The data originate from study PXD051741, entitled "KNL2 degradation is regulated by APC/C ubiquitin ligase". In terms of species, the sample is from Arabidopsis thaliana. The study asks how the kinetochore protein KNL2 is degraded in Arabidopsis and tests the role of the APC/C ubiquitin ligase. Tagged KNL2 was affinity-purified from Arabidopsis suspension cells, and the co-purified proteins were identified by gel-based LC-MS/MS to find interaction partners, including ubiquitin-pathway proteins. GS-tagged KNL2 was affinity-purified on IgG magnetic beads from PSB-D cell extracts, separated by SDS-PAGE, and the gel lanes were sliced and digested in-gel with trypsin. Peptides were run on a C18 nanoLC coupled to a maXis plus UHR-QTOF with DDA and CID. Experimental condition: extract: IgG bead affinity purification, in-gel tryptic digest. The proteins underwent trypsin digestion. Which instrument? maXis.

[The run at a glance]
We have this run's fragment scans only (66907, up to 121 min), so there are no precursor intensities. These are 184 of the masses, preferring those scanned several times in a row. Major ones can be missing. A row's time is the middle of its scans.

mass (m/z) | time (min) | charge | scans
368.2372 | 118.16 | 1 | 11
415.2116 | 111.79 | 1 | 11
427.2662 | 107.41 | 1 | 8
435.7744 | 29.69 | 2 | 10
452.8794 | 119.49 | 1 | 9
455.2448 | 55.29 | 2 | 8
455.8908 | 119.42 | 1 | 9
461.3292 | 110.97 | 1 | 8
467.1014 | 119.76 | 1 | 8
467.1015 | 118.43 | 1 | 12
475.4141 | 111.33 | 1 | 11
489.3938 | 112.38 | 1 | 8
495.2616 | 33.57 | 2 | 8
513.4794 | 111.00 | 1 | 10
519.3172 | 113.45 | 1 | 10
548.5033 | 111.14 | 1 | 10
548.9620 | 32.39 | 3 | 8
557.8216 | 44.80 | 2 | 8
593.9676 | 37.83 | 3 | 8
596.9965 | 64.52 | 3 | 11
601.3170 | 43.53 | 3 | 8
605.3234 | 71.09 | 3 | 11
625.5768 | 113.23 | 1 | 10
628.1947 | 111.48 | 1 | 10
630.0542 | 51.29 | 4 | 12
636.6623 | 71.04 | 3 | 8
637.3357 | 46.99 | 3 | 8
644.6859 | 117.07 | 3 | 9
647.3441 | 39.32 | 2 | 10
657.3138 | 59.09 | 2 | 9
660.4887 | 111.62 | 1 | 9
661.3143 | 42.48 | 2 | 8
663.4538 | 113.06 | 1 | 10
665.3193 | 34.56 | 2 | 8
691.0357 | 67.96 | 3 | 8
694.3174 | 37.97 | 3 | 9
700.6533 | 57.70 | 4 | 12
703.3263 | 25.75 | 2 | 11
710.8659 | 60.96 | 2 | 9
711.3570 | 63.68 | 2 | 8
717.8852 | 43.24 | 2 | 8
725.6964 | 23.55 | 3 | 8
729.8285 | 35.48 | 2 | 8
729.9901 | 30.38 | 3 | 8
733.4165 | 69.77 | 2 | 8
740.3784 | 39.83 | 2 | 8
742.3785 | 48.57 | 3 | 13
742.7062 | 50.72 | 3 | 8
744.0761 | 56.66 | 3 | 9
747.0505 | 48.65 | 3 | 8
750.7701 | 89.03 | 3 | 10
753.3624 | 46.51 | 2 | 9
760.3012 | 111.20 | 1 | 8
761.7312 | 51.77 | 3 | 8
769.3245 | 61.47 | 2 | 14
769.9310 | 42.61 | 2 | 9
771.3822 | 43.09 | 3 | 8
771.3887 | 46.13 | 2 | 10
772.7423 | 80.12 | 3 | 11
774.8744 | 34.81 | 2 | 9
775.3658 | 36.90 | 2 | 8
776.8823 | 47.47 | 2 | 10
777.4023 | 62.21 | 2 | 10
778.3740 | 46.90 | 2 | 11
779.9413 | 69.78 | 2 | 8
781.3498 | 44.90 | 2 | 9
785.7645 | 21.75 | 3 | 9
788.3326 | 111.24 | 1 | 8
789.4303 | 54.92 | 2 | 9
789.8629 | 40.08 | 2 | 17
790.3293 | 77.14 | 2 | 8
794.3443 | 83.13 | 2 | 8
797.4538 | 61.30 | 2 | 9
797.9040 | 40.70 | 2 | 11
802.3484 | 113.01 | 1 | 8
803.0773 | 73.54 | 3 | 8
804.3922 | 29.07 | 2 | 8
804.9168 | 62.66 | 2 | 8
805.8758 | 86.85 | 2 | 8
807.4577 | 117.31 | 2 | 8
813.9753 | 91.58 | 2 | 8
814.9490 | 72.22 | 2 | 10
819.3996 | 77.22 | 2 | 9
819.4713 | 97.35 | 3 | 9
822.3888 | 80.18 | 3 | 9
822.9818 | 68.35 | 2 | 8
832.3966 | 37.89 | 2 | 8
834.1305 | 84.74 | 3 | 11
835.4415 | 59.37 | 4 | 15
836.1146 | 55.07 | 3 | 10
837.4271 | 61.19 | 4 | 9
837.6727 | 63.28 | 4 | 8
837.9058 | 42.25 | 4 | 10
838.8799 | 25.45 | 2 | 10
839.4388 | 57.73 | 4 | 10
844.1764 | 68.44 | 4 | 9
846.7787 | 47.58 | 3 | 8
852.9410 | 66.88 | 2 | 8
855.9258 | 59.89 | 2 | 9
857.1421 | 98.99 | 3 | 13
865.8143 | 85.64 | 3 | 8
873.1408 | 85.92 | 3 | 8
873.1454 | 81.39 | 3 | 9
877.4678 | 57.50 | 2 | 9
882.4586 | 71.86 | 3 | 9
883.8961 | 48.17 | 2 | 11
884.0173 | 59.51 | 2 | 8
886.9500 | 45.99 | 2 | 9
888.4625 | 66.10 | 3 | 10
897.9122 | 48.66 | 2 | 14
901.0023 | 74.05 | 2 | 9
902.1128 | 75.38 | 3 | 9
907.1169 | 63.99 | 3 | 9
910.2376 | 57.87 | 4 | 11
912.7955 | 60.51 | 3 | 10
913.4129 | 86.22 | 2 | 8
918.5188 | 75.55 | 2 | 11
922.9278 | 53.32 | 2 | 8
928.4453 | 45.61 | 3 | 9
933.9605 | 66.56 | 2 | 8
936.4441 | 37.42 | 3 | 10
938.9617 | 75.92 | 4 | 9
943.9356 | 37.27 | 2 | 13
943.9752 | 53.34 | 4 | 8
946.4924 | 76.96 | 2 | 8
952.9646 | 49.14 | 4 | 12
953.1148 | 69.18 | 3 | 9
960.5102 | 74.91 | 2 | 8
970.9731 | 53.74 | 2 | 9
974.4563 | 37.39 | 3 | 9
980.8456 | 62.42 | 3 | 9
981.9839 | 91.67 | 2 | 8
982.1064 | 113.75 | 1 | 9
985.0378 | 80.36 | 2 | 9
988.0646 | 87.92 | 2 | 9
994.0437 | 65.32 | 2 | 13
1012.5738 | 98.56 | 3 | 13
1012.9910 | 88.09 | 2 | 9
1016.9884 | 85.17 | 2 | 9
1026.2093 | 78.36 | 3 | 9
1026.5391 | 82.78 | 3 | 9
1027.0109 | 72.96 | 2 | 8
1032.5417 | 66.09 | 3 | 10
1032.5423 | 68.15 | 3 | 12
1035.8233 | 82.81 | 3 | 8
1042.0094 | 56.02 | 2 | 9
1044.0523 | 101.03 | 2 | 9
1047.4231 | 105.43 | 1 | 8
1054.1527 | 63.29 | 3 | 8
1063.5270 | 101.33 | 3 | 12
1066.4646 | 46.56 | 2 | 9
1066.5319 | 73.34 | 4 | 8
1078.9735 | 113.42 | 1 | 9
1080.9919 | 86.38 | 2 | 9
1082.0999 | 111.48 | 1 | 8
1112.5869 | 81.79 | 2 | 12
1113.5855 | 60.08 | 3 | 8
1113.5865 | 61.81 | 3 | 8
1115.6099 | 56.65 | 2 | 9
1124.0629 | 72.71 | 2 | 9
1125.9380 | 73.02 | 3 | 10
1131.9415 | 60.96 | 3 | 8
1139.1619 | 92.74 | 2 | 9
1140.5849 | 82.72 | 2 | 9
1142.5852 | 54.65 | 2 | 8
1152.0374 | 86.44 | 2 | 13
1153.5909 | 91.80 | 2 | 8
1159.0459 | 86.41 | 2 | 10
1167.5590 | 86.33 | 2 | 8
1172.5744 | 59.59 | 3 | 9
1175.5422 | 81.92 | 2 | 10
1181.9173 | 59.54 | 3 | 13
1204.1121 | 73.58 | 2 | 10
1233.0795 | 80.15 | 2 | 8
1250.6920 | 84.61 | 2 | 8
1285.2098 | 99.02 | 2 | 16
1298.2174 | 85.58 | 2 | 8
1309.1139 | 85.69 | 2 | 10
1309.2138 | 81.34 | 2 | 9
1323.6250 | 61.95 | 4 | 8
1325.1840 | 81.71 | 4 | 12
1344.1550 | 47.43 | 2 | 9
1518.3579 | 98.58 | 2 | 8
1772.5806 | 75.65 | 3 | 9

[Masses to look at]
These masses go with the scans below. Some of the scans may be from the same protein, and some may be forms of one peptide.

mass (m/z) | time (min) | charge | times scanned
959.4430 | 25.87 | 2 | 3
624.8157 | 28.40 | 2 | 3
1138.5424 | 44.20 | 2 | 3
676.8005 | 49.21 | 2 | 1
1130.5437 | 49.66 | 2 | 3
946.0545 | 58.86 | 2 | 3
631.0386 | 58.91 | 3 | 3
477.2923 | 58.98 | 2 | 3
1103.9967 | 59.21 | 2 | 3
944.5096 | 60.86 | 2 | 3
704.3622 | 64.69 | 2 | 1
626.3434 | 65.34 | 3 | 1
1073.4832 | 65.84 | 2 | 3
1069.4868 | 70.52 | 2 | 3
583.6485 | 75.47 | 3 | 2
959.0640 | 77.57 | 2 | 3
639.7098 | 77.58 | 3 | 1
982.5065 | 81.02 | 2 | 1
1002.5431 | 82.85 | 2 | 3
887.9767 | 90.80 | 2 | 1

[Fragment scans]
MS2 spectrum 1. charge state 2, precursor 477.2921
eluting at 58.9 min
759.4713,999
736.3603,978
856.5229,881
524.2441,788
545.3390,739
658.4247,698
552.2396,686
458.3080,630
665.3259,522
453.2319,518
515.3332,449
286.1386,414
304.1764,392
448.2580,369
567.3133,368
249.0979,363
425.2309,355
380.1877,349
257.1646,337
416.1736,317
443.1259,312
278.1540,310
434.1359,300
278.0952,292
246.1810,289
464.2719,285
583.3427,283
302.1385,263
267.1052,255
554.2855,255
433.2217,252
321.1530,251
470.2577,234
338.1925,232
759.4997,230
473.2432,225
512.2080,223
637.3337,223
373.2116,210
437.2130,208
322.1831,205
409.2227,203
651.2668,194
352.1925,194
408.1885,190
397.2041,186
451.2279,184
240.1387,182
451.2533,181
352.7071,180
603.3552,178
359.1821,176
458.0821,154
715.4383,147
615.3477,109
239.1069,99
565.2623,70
Rank 1: PPTLSALVR - almost certain
Fragment annotation: {"458.3080": "y4", "545.3390": "y5", "658.4247": "y6", "759.4713": "y7", "856.5229": "y8", "567.3133": "b6", "470.2577": "internal PTLSA", "583.3427": "internal PTLSAL"}

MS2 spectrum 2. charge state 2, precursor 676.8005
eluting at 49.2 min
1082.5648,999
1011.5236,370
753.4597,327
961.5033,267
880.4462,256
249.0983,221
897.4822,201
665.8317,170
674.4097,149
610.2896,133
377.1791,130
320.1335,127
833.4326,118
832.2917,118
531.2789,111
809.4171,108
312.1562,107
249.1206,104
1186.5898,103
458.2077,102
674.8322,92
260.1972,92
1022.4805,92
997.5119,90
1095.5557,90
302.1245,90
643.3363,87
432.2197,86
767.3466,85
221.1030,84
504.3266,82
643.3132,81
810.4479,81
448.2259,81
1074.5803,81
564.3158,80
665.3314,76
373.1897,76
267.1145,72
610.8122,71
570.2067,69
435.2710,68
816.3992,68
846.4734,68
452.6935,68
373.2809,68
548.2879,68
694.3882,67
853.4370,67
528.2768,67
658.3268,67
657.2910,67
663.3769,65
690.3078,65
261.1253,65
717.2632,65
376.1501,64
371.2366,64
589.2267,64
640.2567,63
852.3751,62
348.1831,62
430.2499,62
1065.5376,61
Rank 1: HMDDAFDLFNK - highly likely
Fragment annotation: {"570.2067": "b5", "717.2632": "b6", "832.2917": "b7"}

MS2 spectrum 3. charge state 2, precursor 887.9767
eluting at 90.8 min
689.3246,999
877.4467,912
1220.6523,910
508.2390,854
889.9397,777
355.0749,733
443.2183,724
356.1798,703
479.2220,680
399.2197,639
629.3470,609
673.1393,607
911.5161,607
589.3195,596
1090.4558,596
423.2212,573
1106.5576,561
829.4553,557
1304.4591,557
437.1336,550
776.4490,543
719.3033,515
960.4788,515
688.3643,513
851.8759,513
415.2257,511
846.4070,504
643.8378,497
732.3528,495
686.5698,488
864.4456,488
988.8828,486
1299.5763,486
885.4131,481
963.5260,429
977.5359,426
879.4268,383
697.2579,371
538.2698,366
Rank 1: (+26.02)-TLDSLLELQEALFEK - about even
Fragment annotation: {"423.2212": "y3", "864.4456": "y7", "977.5359": "y8", "1106.5576": "y9", "356.1798": "b3", "443.2183": "b4", "911.5161": "b8"}

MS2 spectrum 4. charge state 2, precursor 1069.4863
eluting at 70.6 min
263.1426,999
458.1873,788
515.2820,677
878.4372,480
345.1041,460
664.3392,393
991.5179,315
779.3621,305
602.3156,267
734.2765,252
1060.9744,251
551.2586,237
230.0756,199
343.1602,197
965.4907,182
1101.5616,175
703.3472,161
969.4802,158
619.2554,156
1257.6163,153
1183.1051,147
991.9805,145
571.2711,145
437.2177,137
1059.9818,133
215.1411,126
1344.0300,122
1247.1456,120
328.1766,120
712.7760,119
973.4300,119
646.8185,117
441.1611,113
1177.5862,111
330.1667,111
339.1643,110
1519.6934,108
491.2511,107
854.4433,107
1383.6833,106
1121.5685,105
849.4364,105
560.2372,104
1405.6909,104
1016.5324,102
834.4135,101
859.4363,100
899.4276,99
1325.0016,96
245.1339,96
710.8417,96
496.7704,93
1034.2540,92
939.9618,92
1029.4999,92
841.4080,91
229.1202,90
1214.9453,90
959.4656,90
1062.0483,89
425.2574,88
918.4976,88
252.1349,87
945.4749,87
Rank 1: C(+57.02)VVN(-17.03)YDFPNTLEDYIHR - less likely
Fragment annotation: {"425.2574": "y3", "703.3472": "y5", "945.4749": "y7", "1257.6163": "y10", "1519.6934": "y12", "619.2554": "b5", "734.2765": "b6", "1029.4999": "y8-NH3", "973.4300": "b16-H2O^2", "1060.9744": "parent-NH3^2"}

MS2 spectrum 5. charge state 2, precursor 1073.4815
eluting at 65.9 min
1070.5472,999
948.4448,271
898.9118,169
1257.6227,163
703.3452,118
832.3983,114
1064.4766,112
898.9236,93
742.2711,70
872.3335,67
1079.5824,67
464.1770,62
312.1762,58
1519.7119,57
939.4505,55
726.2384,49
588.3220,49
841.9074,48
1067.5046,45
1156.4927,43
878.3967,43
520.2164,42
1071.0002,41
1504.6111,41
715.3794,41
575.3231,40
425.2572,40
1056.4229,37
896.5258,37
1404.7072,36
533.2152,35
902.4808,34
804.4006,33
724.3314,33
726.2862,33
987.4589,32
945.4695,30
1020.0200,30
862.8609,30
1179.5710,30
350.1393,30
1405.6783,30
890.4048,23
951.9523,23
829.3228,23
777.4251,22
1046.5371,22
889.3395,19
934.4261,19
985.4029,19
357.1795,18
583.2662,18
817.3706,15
Rank 1: C(+47.98)VVNYDFPNTLEDYIHR - highly likely
Fragment annotation: {"312.1762": "y2", "425.2572": "y3", "588.3220": "y4", "703.3452": "y5", "832.3983": "y6", "945.4695": "y7", "1046.5371": "y8", "1257.6227": "y10", "1404.7072": "y11", "1519.7119": "y12", "841.9074": "y13^2", "898.9118": "y14^2", "948.4448": "y15^2", "350.1393": "b3", "464.1770": "b4", "742.2711": "b6", "889.3395": "b7", "890.4048": "y14-NH3^2", "939.4505": "y15-H2O^2", "1064.4766": "parent-H2O^2"}

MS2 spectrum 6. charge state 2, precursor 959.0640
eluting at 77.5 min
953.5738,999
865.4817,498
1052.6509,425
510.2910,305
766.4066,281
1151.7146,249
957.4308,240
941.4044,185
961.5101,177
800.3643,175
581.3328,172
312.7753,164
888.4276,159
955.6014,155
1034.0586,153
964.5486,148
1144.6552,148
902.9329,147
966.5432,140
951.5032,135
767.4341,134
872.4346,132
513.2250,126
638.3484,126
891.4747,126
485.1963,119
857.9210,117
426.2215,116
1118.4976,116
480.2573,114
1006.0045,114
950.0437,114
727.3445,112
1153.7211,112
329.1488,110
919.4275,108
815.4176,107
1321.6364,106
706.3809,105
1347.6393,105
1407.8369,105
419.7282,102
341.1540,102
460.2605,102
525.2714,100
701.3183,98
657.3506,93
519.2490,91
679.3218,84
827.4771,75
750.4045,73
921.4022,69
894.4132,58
Rank 1: (+26.02)-ILQEAGQVVPPTLSALVR - about even
Fragment annotation: {"953.5738": "y9", "1052.6509": "y10", "1151.7146": "y11", "1407.8369": "y14", "510.2910": "b4", "581.3328": "b5", "638.3484": "b6", "766.4066": "b7", "865.4817": "b8", "964.5486": "b9", "950.0437": "parent-H2O^2", "329.1488": "internal QEA"}

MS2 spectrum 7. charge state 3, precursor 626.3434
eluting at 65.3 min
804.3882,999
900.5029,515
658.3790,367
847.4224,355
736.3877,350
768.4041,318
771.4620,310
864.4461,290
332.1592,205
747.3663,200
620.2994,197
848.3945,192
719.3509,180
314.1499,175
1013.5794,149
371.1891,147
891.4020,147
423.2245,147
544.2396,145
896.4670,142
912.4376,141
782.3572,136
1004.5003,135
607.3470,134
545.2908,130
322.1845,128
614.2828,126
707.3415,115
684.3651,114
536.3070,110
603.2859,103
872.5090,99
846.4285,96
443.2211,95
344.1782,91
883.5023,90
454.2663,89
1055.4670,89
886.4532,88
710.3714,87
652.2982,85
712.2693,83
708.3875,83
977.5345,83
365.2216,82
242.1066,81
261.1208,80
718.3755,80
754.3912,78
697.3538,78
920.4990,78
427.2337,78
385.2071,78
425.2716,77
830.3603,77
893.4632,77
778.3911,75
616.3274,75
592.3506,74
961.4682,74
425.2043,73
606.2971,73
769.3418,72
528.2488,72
Rank 1: KTLDSLLELQEALFEK - highly likely
Fragment annotation: {"423.2245": "y3", "536.3070": "y4", "607.3470": "y5", "736.3877": "y6", "864.4461": "y7", "977.5345": "y8", "545.2908": "b5", "658.3790": "b6", "771.4620": "b7", "900.5029": "b8", "1013.5794": "b9", "718.3755": "y6-H2O", "846.4285": "y7-H2O", "847.4224": "y7-NH3", "872.5090": "a8"}

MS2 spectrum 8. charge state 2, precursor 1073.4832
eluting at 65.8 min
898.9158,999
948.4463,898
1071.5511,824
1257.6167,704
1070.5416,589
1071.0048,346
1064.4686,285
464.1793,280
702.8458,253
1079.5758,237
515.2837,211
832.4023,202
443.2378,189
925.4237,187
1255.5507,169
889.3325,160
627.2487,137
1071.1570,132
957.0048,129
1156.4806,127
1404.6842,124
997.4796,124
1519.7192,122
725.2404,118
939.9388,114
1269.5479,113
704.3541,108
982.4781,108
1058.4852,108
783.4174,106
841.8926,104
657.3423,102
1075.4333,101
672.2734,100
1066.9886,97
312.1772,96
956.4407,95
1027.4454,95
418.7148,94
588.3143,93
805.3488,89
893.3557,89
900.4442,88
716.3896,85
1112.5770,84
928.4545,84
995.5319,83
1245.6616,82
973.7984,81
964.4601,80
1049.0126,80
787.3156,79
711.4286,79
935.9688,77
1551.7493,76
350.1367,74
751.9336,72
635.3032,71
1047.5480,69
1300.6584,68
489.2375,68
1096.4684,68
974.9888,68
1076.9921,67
The same precursor as scan 5 and at about the same time. Recurring here: that scan's b7, y2, y10, y11, y12, y13^2, y14^2 and y15^2.
Rank 1: C(+47.98)VVNYDFPNTLEDYIHR - highly likely
Fragment annotation: {"312.1772": "y2", "1257.6167": "y10", "1404.6842": "y11", "702.8458": "y11^2", "1519.7192": "y12", "841.8926": "y13^2", "898.9158": "y14^2", "948.4463": "y15^2", "350.1367": "b3", "464.1793": "b4", "627.2487": "b5", "889.3325": "b7", "928.4545": "y7-NH3", "939.9388": "y15-NH3^2", "725.2404": "b6-NH3", "1064.4686": "parent-H2O^2"}

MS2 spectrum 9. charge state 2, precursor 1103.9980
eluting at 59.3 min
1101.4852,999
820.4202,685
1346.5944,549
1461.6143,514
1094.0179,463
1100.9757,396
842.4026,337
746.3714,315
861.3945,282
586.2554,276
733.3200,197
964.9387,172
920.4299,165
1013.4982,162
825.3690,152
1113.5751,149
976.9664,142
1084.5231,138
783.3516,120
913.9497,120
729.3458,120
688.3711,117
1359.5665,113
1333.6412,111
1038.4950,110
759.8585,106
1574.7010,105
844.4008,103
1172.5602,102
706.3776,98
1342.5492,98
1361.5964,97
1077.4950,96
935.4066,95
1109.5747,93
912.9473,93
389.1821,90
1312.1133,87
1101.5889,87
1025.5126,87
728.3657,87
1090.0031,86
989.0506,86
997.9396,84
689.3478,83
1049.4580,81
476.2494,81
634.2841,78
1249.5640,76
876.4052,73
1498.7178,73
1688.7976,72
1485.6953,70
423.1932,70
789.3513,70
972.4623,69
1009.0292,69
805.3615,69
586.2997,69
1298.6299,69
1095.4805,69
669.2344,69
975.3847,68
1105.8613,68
Rank 1: EFLENIDPASSEAAFYEM(+15.99)K - highly likely
Fragment annotation: {"423.1932": "y3", "586.2554": "y4", "733.3200": "y5", "1346.5944": "y12", "1461.6143": "y13", "1574.7010": "y14", "746.3714": "b6", "861.3945": "b7", "728.3657": "b6-H2O", "729.3458": "b6-NH3", "1095.4805": "parent-NH3^2"}

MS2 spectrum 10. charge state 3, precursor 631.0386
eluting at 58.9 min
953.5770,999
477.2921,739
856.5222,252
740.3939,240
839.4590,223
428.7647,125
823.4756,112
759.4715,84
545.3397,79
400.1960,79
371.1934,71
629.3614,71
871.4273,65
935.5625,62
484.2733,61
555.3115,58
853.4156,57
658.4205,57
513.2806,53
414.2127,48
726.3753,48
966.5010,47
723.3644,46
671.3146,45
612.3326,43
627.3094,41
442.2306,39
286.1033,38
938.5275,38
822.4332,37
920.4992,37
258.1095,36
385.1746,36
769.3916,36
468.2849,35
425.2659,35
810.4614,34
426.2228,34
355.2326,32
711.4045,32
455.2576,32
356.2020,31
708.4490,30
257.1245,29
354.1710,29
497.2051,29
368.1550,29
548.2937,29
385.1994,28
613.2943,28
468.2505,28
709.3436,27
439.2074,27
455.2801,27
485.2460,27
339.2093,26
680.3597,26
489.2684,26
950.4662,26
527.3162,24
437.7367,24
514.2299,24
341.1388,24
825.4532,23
Compared with scan 1, this peptide measures about 937.52 Da heavier. The peaks in common include scan 1's y5, y6, y7 and y8.
Rank 1: ILQEAGQVVPPTLSALVR - almost certain
Fragment annotation: {"545.3397": "y5", "658.4205": "y6", "759.4715": "y7", "856.5222": "y8", "428.7647": "y8^2", "953.5770": "y9", "477.2921": "y9^2", "355.2326": "b3", "484.2733": "b4", "555.3115": "b5", "612.3326": "b6", "740.3939": "b7", "839.4590": "b8", "938.5275": "b9", "935.5625": "y9-H2O", "468.2849": "y9-H2O^2", "723.3644": "b7-NH3", "822.4332": "b8-NH3", "527.3162": "a5", "257.1245": "internal AGQ", "258.1095": "internal QE", "371.1934": "internal LQE", "442.2306": "internal LQEA"}

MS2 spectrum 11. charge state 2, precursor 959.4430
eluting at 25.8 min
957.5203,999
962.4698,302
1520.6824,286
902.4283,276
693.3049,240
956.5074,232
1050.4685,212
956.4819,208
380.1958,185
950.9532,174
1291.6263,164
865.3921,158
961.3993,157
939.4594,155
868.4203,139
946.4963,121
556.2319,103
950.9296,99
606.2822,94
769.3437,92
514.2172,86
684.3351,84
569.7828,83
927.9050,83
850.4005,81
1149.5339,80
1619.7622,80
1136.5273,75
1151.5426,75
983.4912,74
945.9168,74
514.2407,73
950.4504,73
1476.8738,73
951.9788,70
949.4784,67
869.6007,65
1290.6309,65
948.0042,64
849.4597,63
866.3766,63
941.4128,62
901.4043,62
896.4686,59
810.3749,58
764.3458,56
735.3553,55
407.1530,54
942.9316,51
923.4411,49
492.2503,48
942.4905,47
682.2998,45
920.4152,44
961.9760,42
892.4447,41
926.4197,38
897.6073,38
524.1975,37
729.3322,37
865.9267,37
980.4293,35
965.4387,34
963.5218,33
Rank 1: NPSVDQQVNATASEESNK - almost certain
Fragment annotation: {"606.2822": "y5", "693.3049": "y6", "764.3458": "y7", "865.3921": "y8", "1050.4685": "y10", "1149.5339": "y11", "1520.6824": "y14", "1619.7622": "y15", "810.3749": "y15^2", "902.4283": "y17^2", "769.3437": "b7", "868.4203": "b8", "380.1958": "b4-H2O", "850.4005": "b8-H2O", "965.4387": "b9-NH3", "1136.5273": "b11-H2O", "950.4504": "parent-H2O^2", "950.9296": "parent-NH3^2"}

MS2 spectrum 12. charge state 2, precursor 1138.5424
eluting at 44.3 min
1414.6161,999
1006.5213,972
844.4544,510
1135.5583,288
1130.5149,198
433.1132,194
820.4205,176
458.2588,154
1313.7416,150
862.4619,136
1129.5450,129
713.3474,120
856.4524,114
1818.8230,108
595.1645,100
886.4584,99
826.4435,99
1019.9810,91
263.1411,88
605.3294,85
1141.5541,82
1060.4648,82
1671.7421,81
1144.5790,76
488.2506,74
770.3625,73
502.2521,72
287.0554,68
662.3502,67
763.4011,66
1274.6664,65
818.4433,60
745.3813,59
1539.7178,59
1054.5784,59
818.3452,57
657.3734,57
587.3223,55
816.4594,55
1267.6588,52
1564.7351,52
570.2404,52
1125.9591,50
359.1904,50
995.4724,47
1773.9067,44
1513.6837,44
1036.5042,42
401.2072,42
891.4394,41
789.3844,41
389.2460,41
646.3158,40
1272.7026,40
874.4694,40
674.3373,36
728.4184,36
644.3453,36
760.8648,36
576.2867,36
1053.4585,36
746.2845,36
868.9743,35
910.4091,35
Rank 1: STVAVFGTVPQEAM(+15.99)EPNPEEK - highly likely
Fragment annotation: {"502.2521": "y4", "713.3474": "y6", "1060.4648": "y9", "1414.6161": "y12", "1513.6837": "y13", "1671.7421": "y15", "1818.8230": "y16", "359.1904": "b4", "458.2588": "b5", "605.3294": "b6", "662.3502": "b7", "763.4011": "b8", "862.4619": "b9", "587.3223": "b6-H2O", "644.3453": "b7-H2O", "745.3813": "b8-H2O", "844.4544": "b9-H2O", "1129.5450": "parent-H2O^2"}

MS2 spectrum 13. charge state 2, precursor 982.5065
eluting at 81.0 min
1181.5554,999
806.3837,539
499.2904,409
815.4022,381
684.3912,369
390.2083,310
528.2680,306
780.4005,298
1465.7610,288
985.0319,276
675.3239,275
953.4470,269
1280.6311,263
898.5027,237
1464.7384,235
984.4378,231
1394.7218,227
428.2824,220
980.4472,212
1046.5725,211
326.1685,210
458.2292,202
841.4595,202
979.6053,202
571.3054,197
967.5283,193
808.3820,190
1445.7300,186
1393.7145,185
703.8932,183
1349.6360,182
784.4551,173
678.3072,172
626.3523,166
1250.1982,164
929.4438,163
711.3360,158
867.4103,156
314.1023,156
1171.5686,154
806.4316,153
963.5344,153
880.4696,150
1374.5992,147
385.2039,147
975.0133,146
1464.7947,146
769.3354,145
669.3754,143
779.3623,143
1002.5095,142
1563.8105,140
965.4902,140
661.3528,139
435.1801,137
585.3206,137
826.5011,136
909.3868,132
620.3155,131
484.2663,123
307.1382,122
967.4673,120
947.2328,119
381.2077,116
Rank 1: ISEAVALVDLFGEMVQSR - almost certain
Fragment annotation: {"390.2083": "y3", "620.3155": "y5", "806.3837": "y7", "953.4470": "y8", "1181.5554": "y10", "1280.6311": "y11", "1393.7145": "y12", "1464.7384": "y13", "1563.8105": "y14", "571.3054": "b6", "684.3912": "b7", "880.4696": "b9-H2O", "1394.7218": "y12 13C"}

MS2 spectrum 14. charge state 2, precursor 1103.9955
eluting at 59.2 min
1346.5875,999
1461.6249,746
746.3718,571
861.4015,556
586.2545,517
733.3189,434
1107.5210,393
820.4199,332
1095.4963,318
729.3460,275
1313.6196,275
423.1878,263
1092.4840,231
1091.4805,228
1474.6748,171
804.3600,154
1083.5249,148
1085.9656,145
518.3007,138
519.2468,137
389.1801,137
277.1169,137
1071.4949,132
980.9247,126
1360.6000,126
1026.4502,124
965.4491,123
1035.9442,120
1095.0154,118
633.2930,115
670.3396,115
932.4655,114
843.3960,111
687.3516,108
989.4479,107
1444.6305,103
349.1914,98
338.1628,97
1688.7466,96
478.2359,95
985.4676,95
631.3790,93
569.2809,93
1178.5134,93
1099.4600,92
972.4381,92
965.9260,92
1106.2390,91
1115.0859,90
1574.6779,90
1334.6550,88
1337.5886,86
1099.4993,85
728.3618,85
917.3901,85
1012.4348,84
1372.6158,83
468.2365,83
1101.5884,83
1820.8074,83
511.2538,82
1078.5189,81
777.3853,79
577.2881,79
The same precursor as scan 9 and at about the same time. Shared peaks include scan 9's b6, b7, y3, y4, y5, y12, y13 and y14.
Rank 1: EFLENIDPASSEAAFYEM(+15.99)K - almost certain
Fragment annotation: {"423.1878": "y3", "586.2545": "y4", "733.3189": "y5", "804.3600": "y6", "1091.4805": "y9", "1178.5134": "y10", "1346.5875": "y12", "1461.6249": "y13", "1574.6779": "y14", "1688.7466": "y15", "965.9260": "y17^2", "277.1169": "b2", "519.2468": "b4", "633.2930": "b5", "746.3718": "b6", "861.4015": "b7", "1474.6748": "b14", "728.3618": "b6-H2O", "729.3460": "b6-NH3", "843.3960": "b7-H2O", "1099.4993": "b10-NH3", "1095.4963": "parent-NH3^2", "1092.4840": "y9 13C"}

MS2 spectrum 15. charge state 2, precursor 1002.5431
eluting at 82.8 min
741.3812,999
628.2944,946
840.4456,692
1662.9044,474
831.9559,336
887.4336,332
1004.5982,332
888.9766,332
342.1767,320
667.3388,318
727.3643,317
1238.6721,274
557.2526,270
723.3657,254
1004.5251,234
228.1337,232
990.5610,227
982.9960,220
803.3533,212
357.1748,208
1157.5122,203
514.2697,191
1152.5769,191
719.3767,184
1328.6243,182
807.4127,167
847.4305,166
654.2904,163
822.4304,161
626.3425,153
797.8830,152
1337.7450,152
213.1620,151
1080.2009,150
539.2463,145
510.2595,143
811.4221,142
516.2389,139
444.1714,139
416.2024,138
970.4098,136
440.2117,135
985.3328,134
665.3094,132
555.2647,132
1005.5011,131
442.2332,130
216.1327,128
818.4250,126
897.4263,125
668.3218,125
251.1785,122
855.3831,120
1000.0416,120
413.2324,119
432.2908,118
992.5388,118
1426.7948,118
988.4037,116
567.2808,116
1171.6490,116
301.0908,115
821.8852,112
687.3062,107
Rank 1: NINPDLVTFNALIDAFVK - highly likely
Fragment annotation: {"990.5610": "y9", "1238.6721": "y11", "1337.7450": "y12", "1662.9044": "y15", "831.9559": "y15^2", "888.9766": "y16^2", "228.1337": "b2", "342.1767": "b3", "667.3388": "b6"}

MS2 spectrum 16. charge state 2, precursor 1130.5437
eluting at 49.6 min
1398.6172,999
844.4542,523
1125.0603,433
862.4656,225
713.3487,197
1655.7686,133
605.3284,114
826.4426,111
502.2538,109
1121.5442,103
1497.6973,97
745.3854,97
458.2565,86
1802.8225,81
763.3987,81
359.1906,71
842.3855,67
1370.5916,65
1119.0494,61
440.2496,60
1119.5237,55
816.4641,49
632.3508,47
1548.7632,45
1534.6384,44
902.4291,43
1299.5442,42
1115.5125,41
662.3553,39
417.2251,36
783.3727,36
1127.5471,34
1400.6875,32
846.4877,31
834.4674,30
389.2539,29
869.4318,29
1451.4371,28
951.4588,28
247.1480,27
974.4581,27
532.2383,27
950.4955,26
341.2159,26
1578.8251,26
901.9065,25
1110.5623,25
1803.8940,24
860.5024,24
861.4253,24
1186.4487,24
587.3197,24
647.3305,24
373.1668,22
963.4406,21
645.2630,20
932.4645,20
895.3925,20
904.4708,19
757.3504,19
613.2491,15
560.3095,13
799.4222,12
Relative to scan 12, the neutral mass is about 16.00 Da lighter. Shared peaks include scan 12's b4, b5, b6, b7, b8, b9, y4 and y6. Moved by the same mass: scan 12's y12 to 1398.6172, y13 to 1497.6973, y15 to 1655.7686, y16 to 1802.8225.
Rank 1: STVAVFGTVPQEAMEPNPEEK - highly likely
Fragment annotation: {"502.2538": "y4", "713.3487": "y6", "842.3855": "y7", "1398.6172": "y12", "1497.6973": "y13", "1655.7686": "y15", "1802.8225": "y16", "901.9065": "y16^2", "951.4588": "y17^2", "359.1906": "b4", "458.2565": "b5", "605.3284": "b6", "662.3553": "b7", "763.3987": "b8", "862.4656": "b9", "440.2496": "b5-H2O", "587.3197": "b6-H2O", "745.3854": "b8-H2O", "844.4542": "b9-H2O", "1400.6875": "b14-H2O", "834.4674": "a9", "1121.5442": "parent-H2O^2"}

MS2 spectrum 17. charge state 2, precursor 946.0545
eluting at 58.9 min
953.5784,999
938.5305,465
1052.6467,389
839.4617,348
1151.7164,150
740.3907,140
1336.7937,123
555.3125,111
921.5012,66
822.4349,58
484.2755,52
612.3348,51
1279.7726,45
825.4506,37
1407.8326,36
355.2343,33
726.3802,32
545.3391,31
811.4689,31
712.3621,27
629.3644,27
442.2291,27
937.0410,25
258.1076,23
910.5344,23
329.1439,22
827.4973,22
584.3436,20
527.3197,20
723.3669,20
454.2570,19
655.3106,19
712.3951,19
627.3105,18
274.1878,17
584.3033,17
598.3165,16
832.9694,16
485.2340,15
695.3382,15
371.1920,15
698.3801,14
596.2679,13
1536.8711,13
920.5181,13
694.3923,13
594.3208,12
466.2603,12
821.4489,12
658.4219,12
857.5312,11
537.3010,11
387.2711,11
Same neutral mass as scan 10, at another charge and at about the same time. The peaks in common include scan 10's b5, b6, b7, b8, b9, y5, y6 and y9.
Rank 1: ILQEAGQVVPPTLSALVR - almost certain
Fragment annotation: {"274.1878": "y2", "387.2711": "y3", "545.3391": "y5", "658.4219": "y6", "953.5784": "y9", "1052.6467": "y10", "1151.7164": "y11", "1279.7726": "y12", "1336.7937": "y13", "1407.8326": "y14", "1536.8711": "y15", "832.9694": "y16^2", "355.2343": "b3", "484.2755": "b4", "555.3125": "b5", "612.3348": "b6", "740.3907": "b7", "839.4617": "b8", "938.5305": "b9", "537.3010": "b5-H2O", "594.3208": "b6-H2O", "723.3669": "b7-NH3", "821.4489": "b8-H2O", "822.4349": "b8-NH3", "920.5181": "b9-H2O", "921.5012": "b9-NH3", "527.3197": "a5", "584.3436": "a6", "712.3951": "a7", "811.4689": "a8", "910.5344": "a9", "937.0410": "parent-H2O^2", "258.1076": "internal QE", "329.1439": "internal QEA", "371.1920": "internal LQE", "442.2291": "internal LQEA"}

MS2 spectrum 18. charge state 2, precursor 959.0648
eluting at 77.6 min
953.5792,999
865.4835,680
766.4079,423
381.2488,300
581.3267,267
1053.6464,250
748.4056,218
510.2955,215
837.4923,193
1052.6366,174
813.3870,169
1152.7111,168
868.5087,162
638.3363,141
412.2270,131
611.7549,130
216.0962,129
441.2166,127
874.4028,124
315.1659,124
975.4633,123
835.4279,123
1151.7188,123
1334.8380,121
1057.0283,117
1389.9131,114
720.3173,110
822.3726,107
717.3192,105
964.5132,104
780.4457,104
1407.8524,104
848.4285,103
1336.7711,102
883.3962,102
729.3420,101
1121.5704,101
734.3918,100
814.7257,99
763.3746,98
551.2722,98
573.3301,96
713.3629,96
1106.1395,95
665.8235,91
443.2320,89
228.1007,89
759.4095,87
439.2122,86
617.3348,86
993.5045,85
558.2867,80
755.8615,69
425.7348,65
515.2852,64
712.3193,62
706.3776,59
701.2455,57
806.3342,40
Rank 1: (+26.02)-ILQEAGQVVPPTLSALVR - about even
Fragment annotation: {"953.5792": "y9", "1052.6366": "y10", "1151.7188": "y11", "1336.7711": "y13", "1407.8524": "y14", "381.2488": "b3", "510.2955": "b4", "581.3267": "b5", "766.4079": "b7", "865.4835": "b8", "748.4056": "b7-H2O"}

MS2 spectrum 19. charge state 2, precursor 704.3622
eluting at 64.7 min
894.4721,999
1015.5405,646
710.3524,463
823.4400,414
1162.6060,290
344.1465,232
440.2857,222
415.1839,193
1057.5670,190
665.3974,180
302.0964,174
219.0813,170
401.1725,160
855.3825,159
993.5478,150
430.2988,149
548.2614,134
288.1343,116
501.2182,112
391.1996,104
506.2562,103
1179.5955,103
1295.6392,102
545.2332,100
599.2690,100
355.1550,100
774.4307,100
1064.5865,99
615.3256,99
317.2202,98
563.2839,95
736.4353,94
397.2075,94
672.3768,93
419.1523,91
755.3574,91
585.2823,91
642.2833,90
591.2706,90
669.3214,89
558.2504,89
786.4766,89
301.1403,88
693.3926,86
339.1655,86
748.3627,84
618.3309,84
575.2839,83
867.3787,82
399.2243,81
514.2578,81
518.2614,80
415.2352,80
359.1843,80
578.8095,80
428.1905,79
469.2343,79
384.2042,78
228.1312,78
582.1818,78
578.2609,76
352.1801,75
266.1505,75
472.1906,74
Rank 1: LDDAVALFGEMVK - almost certain
Fragment annotation: {"506.2562": "y4", "563.2839": "y5", "710.3524": "y6", "823.4400": "y7", "894.4721": "y8", "993.5478": "y9", "1064.5865": "y10", "1179.5955": "y11", "344.1465": "b3", "415.1839": "b4", "514.2578": "b5", "585.2823": "b6", "302.0964": "internal DDA"}

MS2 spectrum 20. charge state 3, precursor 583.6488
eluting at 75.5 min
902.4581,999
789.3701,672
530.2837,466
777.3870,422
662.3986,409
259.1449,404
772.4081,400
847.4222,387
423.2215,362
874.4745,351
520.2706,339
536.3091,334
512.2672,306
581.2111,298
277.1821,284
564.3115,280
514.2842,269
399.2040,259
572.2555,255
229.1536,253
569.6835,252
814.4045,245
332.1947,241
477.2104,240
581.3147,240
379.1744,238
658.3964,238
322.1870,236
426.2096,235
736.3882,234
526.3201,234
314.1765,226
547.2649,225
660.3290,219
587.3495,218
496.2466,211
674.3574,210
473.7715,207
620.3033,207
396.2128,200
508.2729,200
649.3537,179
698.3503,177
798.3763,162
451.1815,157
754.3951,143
Compared with scan 7, this peptide measures about 128.08 Da lighter. Shared peaks include scan 7's y3, y4 and y6. Moved by the same mass: scan 7's b6 to 530.2837 (b5 here), b8 to 772.4081 (b7 here).
Rank 1: TLDSLLELQEALFEK - highly likely
Fragment annotation: {"423.2215": "y3", "536.3091": "y4", "736.3882": "y6", "530.2837": "b5", "772.4081": "b7", "847.4222": "y7-NH3", "512.2672": "b5-H2O", "754.3951": "b7-H2O"}

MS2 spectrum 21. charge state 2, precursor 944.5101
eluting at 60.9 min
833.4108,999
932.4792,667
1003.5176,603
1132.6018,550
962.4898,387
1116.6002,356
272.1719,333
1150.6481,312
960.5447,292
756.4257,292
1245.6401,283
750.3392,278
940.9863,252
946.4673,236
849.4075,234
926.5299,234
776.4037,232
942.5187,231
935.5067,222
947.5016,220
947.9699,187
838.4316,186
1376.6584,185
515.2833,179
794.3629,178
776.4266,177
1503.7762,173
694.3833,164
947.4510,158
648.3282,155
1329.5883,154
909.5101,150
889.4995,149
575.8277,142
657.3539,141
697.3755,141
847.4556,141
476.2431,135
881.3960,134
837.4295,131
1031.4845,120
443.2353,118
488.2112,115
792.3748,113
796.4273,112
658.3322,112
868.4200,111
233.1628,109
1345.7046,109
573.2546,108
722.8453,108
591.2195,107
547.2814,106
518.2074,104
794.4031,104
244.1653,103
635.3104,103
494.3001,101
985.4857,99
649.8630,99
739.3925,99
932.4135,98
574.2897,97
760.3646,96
Rank 1: LVATGTNVGIIVSEFDPR - almost certain
Fragment annotation: {"272.1719": "y2", "750.3392": "y6", "849.4075": "y7", "962.4898": "y8", "1132.6018": "y10", "1345.7046": "y12", "1503.7762": "y14", "838.4316": "y16^2", "657.3539": "b7", "756.4257": "b8", "926.5299": "b10", "794.4031": "y15-NH3^2", "739.3925": "b8-NH3", "796.4273": "b9-NH3", "909.5101": "b10-NH3", "935.5067": "parent-H2O^2"}

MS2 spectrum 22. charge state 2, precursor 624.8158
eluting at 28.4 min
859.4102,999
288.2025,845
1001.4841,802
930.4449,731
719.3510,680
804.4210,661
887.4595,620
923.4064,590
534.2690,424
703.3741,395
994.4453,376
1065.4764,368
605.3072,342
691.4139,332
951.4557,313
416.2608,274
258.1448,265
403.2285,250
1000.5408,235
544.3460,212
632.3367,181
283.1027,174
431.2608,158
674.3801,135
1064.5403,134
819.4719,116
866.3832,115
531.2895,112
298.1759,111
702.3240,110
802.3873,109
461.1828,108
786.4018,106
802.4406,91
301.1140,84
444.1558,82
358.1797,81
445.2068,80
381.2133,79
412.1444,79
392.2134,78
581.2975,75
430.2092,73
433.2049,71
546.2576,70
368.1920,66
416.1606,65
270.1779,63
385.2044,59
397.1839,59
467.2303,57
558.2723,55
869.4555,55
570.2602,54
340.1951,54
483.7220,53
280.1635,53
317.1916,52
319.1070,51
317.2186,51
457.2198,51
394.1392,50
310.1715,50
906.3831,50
Rank 1: SPIM(+15.99)TATDVAAR - almost certain
Fragment annotation: {"317.1916": "y3", "416.2608": "y4", "531.2895": "y5", "632.3367": "y6", "703.3741": "y7", "804.4210": "y8", "951.4557": "y9", "1064.5403": "y10", "581.2975": "y11^2", "298.1759": "b3", "445.2068": "b4", "546.2576": "b5", "786.4018": "y8-H2O", "887.4595": "y9-CH4SO", "467.2303": "y9-H2O^2", "1000.5408": "y10-CH4SO", "280.1635": "b3-H2O", "381.2133": "b4-CH4SO", "270.1779": "a3", "358.1797": "internal PIM(+15.99)"}

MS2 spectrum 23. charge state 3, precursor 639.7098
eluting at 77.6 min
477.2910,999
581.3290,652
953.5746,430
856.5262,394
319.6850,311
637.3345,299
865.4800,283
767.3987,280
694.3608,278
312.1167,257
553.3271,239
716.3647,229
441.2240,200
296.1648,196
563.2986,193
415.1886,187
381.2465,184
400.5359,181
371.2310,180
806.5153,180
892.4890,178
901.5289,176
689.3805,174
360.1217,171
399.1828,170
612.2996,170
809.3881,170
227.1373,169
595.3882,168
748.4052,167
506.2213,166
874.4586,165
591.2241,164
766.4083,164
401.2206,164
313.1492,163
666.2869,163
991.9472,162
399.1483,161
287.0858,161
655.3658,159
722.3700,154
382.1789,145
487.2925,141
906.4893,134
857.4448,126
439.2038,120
Rank 1: (+26.02)-ILQEAGQVVPPTLSALVR - about even
Fragment annotation: {"856.5262": "y8", "953.5746": "y9", "477.2910": "y9^2", "381.2465": "b3", "581.3290": "b5", "766.4083": "b7", "865.4800": "b8", "371.2310": "y7-H2O^2", "748.4052": "b7-H2O"}

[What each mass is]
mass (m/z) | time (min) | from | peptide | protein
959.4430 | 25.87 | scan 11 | NPSVDQQVNATASEESNK | rRNA processing protein-like protein (A0A5S9YGQ0)
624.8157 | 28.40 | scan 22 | SPIM(+15.99)TATDVAAR | RH30 (or a close relative)
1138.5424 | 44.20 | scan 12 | STVAVFGTVPQEAM(+15.99)EPNPEEK | rRNA processing protein-like protein (A0A5S9YGQ0)
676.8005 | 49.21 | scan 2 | HMDDAFDLFNK | Uncharacterized protein (A0A5S9WRT5)
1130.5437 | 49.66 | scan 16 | STVAVFGTVPQEAMEPNPEEK | rRNA processing protein-like protein (A0A5S9YGQ0)
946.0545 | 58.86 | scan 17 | ILQEAGQVVPPTLSALVR | RH30
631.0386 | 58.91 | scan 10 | ILQEAGQVVPPTLSALVR | RH30
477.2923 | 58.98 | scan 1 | PPTLSALVR | RH30
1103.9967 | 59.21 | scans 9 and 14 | EFLENIDPASSEAAFYEM(+15.99)K | rRNA processing protein-like protein (A0A5S9YGQ0)
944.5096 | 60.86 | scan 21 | LVATGTNVGIIVSEFDPR | TWD40-2
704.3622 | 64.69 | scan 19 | LDDAVALFGEMVK | Uncharacterized protein (A0A5S9WRT5)
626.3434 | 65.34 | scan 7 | KTLDSLLELQEALFEK | rRNA processing protein-like protein (A0A5S9YGQ0)
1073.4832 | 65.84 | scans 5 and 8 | C(+47.98)VVNYDFPNTLEDYIHR | RH30
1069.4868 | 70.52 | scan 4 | C(+57.02)VVN(-17.03)YDFPNTLEDYIHR (only a guess) | RH30, if the peptide is right
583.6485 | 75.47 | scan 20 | TLDSLLELQEALFEK | rRNA processing protein-like protein (A0A5S9YGQ0)
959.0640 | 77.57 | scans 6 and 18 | (+26.02)-ILQEAGQVVPPTLSALVR (only a guess) | RH30, if the peptide is right
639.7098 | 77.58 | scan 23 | (+26.02)-ILQEAGQVVPPTLSALVR (only a guess) | RH30, if the peptide is right
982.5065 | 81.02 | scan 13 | ISEAVALVDLFGEMVQSR | Uncharacterized protein (A0A5S9WRT5)
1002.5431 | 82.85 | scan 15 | NINPDLVTFNALIDAFVK | Uncharacterized protein (A0A5S9WRT5)
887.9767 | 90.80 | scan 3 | (+26.02)-TLDSLLELQEALFEK (only a guess) | rRNA processing protein-like protein (A0A5S9YGQ0), if the peptide is right

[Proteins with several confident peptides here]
- Scans 1, 5, 8, 10, 17 and 22: 4 peptides of DEAD-box ATP-dependent RNA helicase 30 (RH30, Q8W4R3). These scans cover residues 461-472, 481-497 and 528-545 of its 591 residues. 1 of the peptides could also come from a close relative. Scans 4, 6, 18 and 23 may belong here too.
- Scans 2, 13, 15 and 19: 4 peptides of Uncharacterized protein (C24_LOCUS5212, A0A5S9WRT5). These scans cover residues 62-74, 167-184, 379-389 and 429-446 of its 738 residues.
- Scans 7, 9, 11, 12, 14, 16 and 20: 5 peptides of rRNA processing protein-like protein (C24_LOCUS26261, A0A5S9YGQ0). These scans cover residues 217-250, 327-347 and 368-386 of its 448 residues. Scan 3 may belong here too.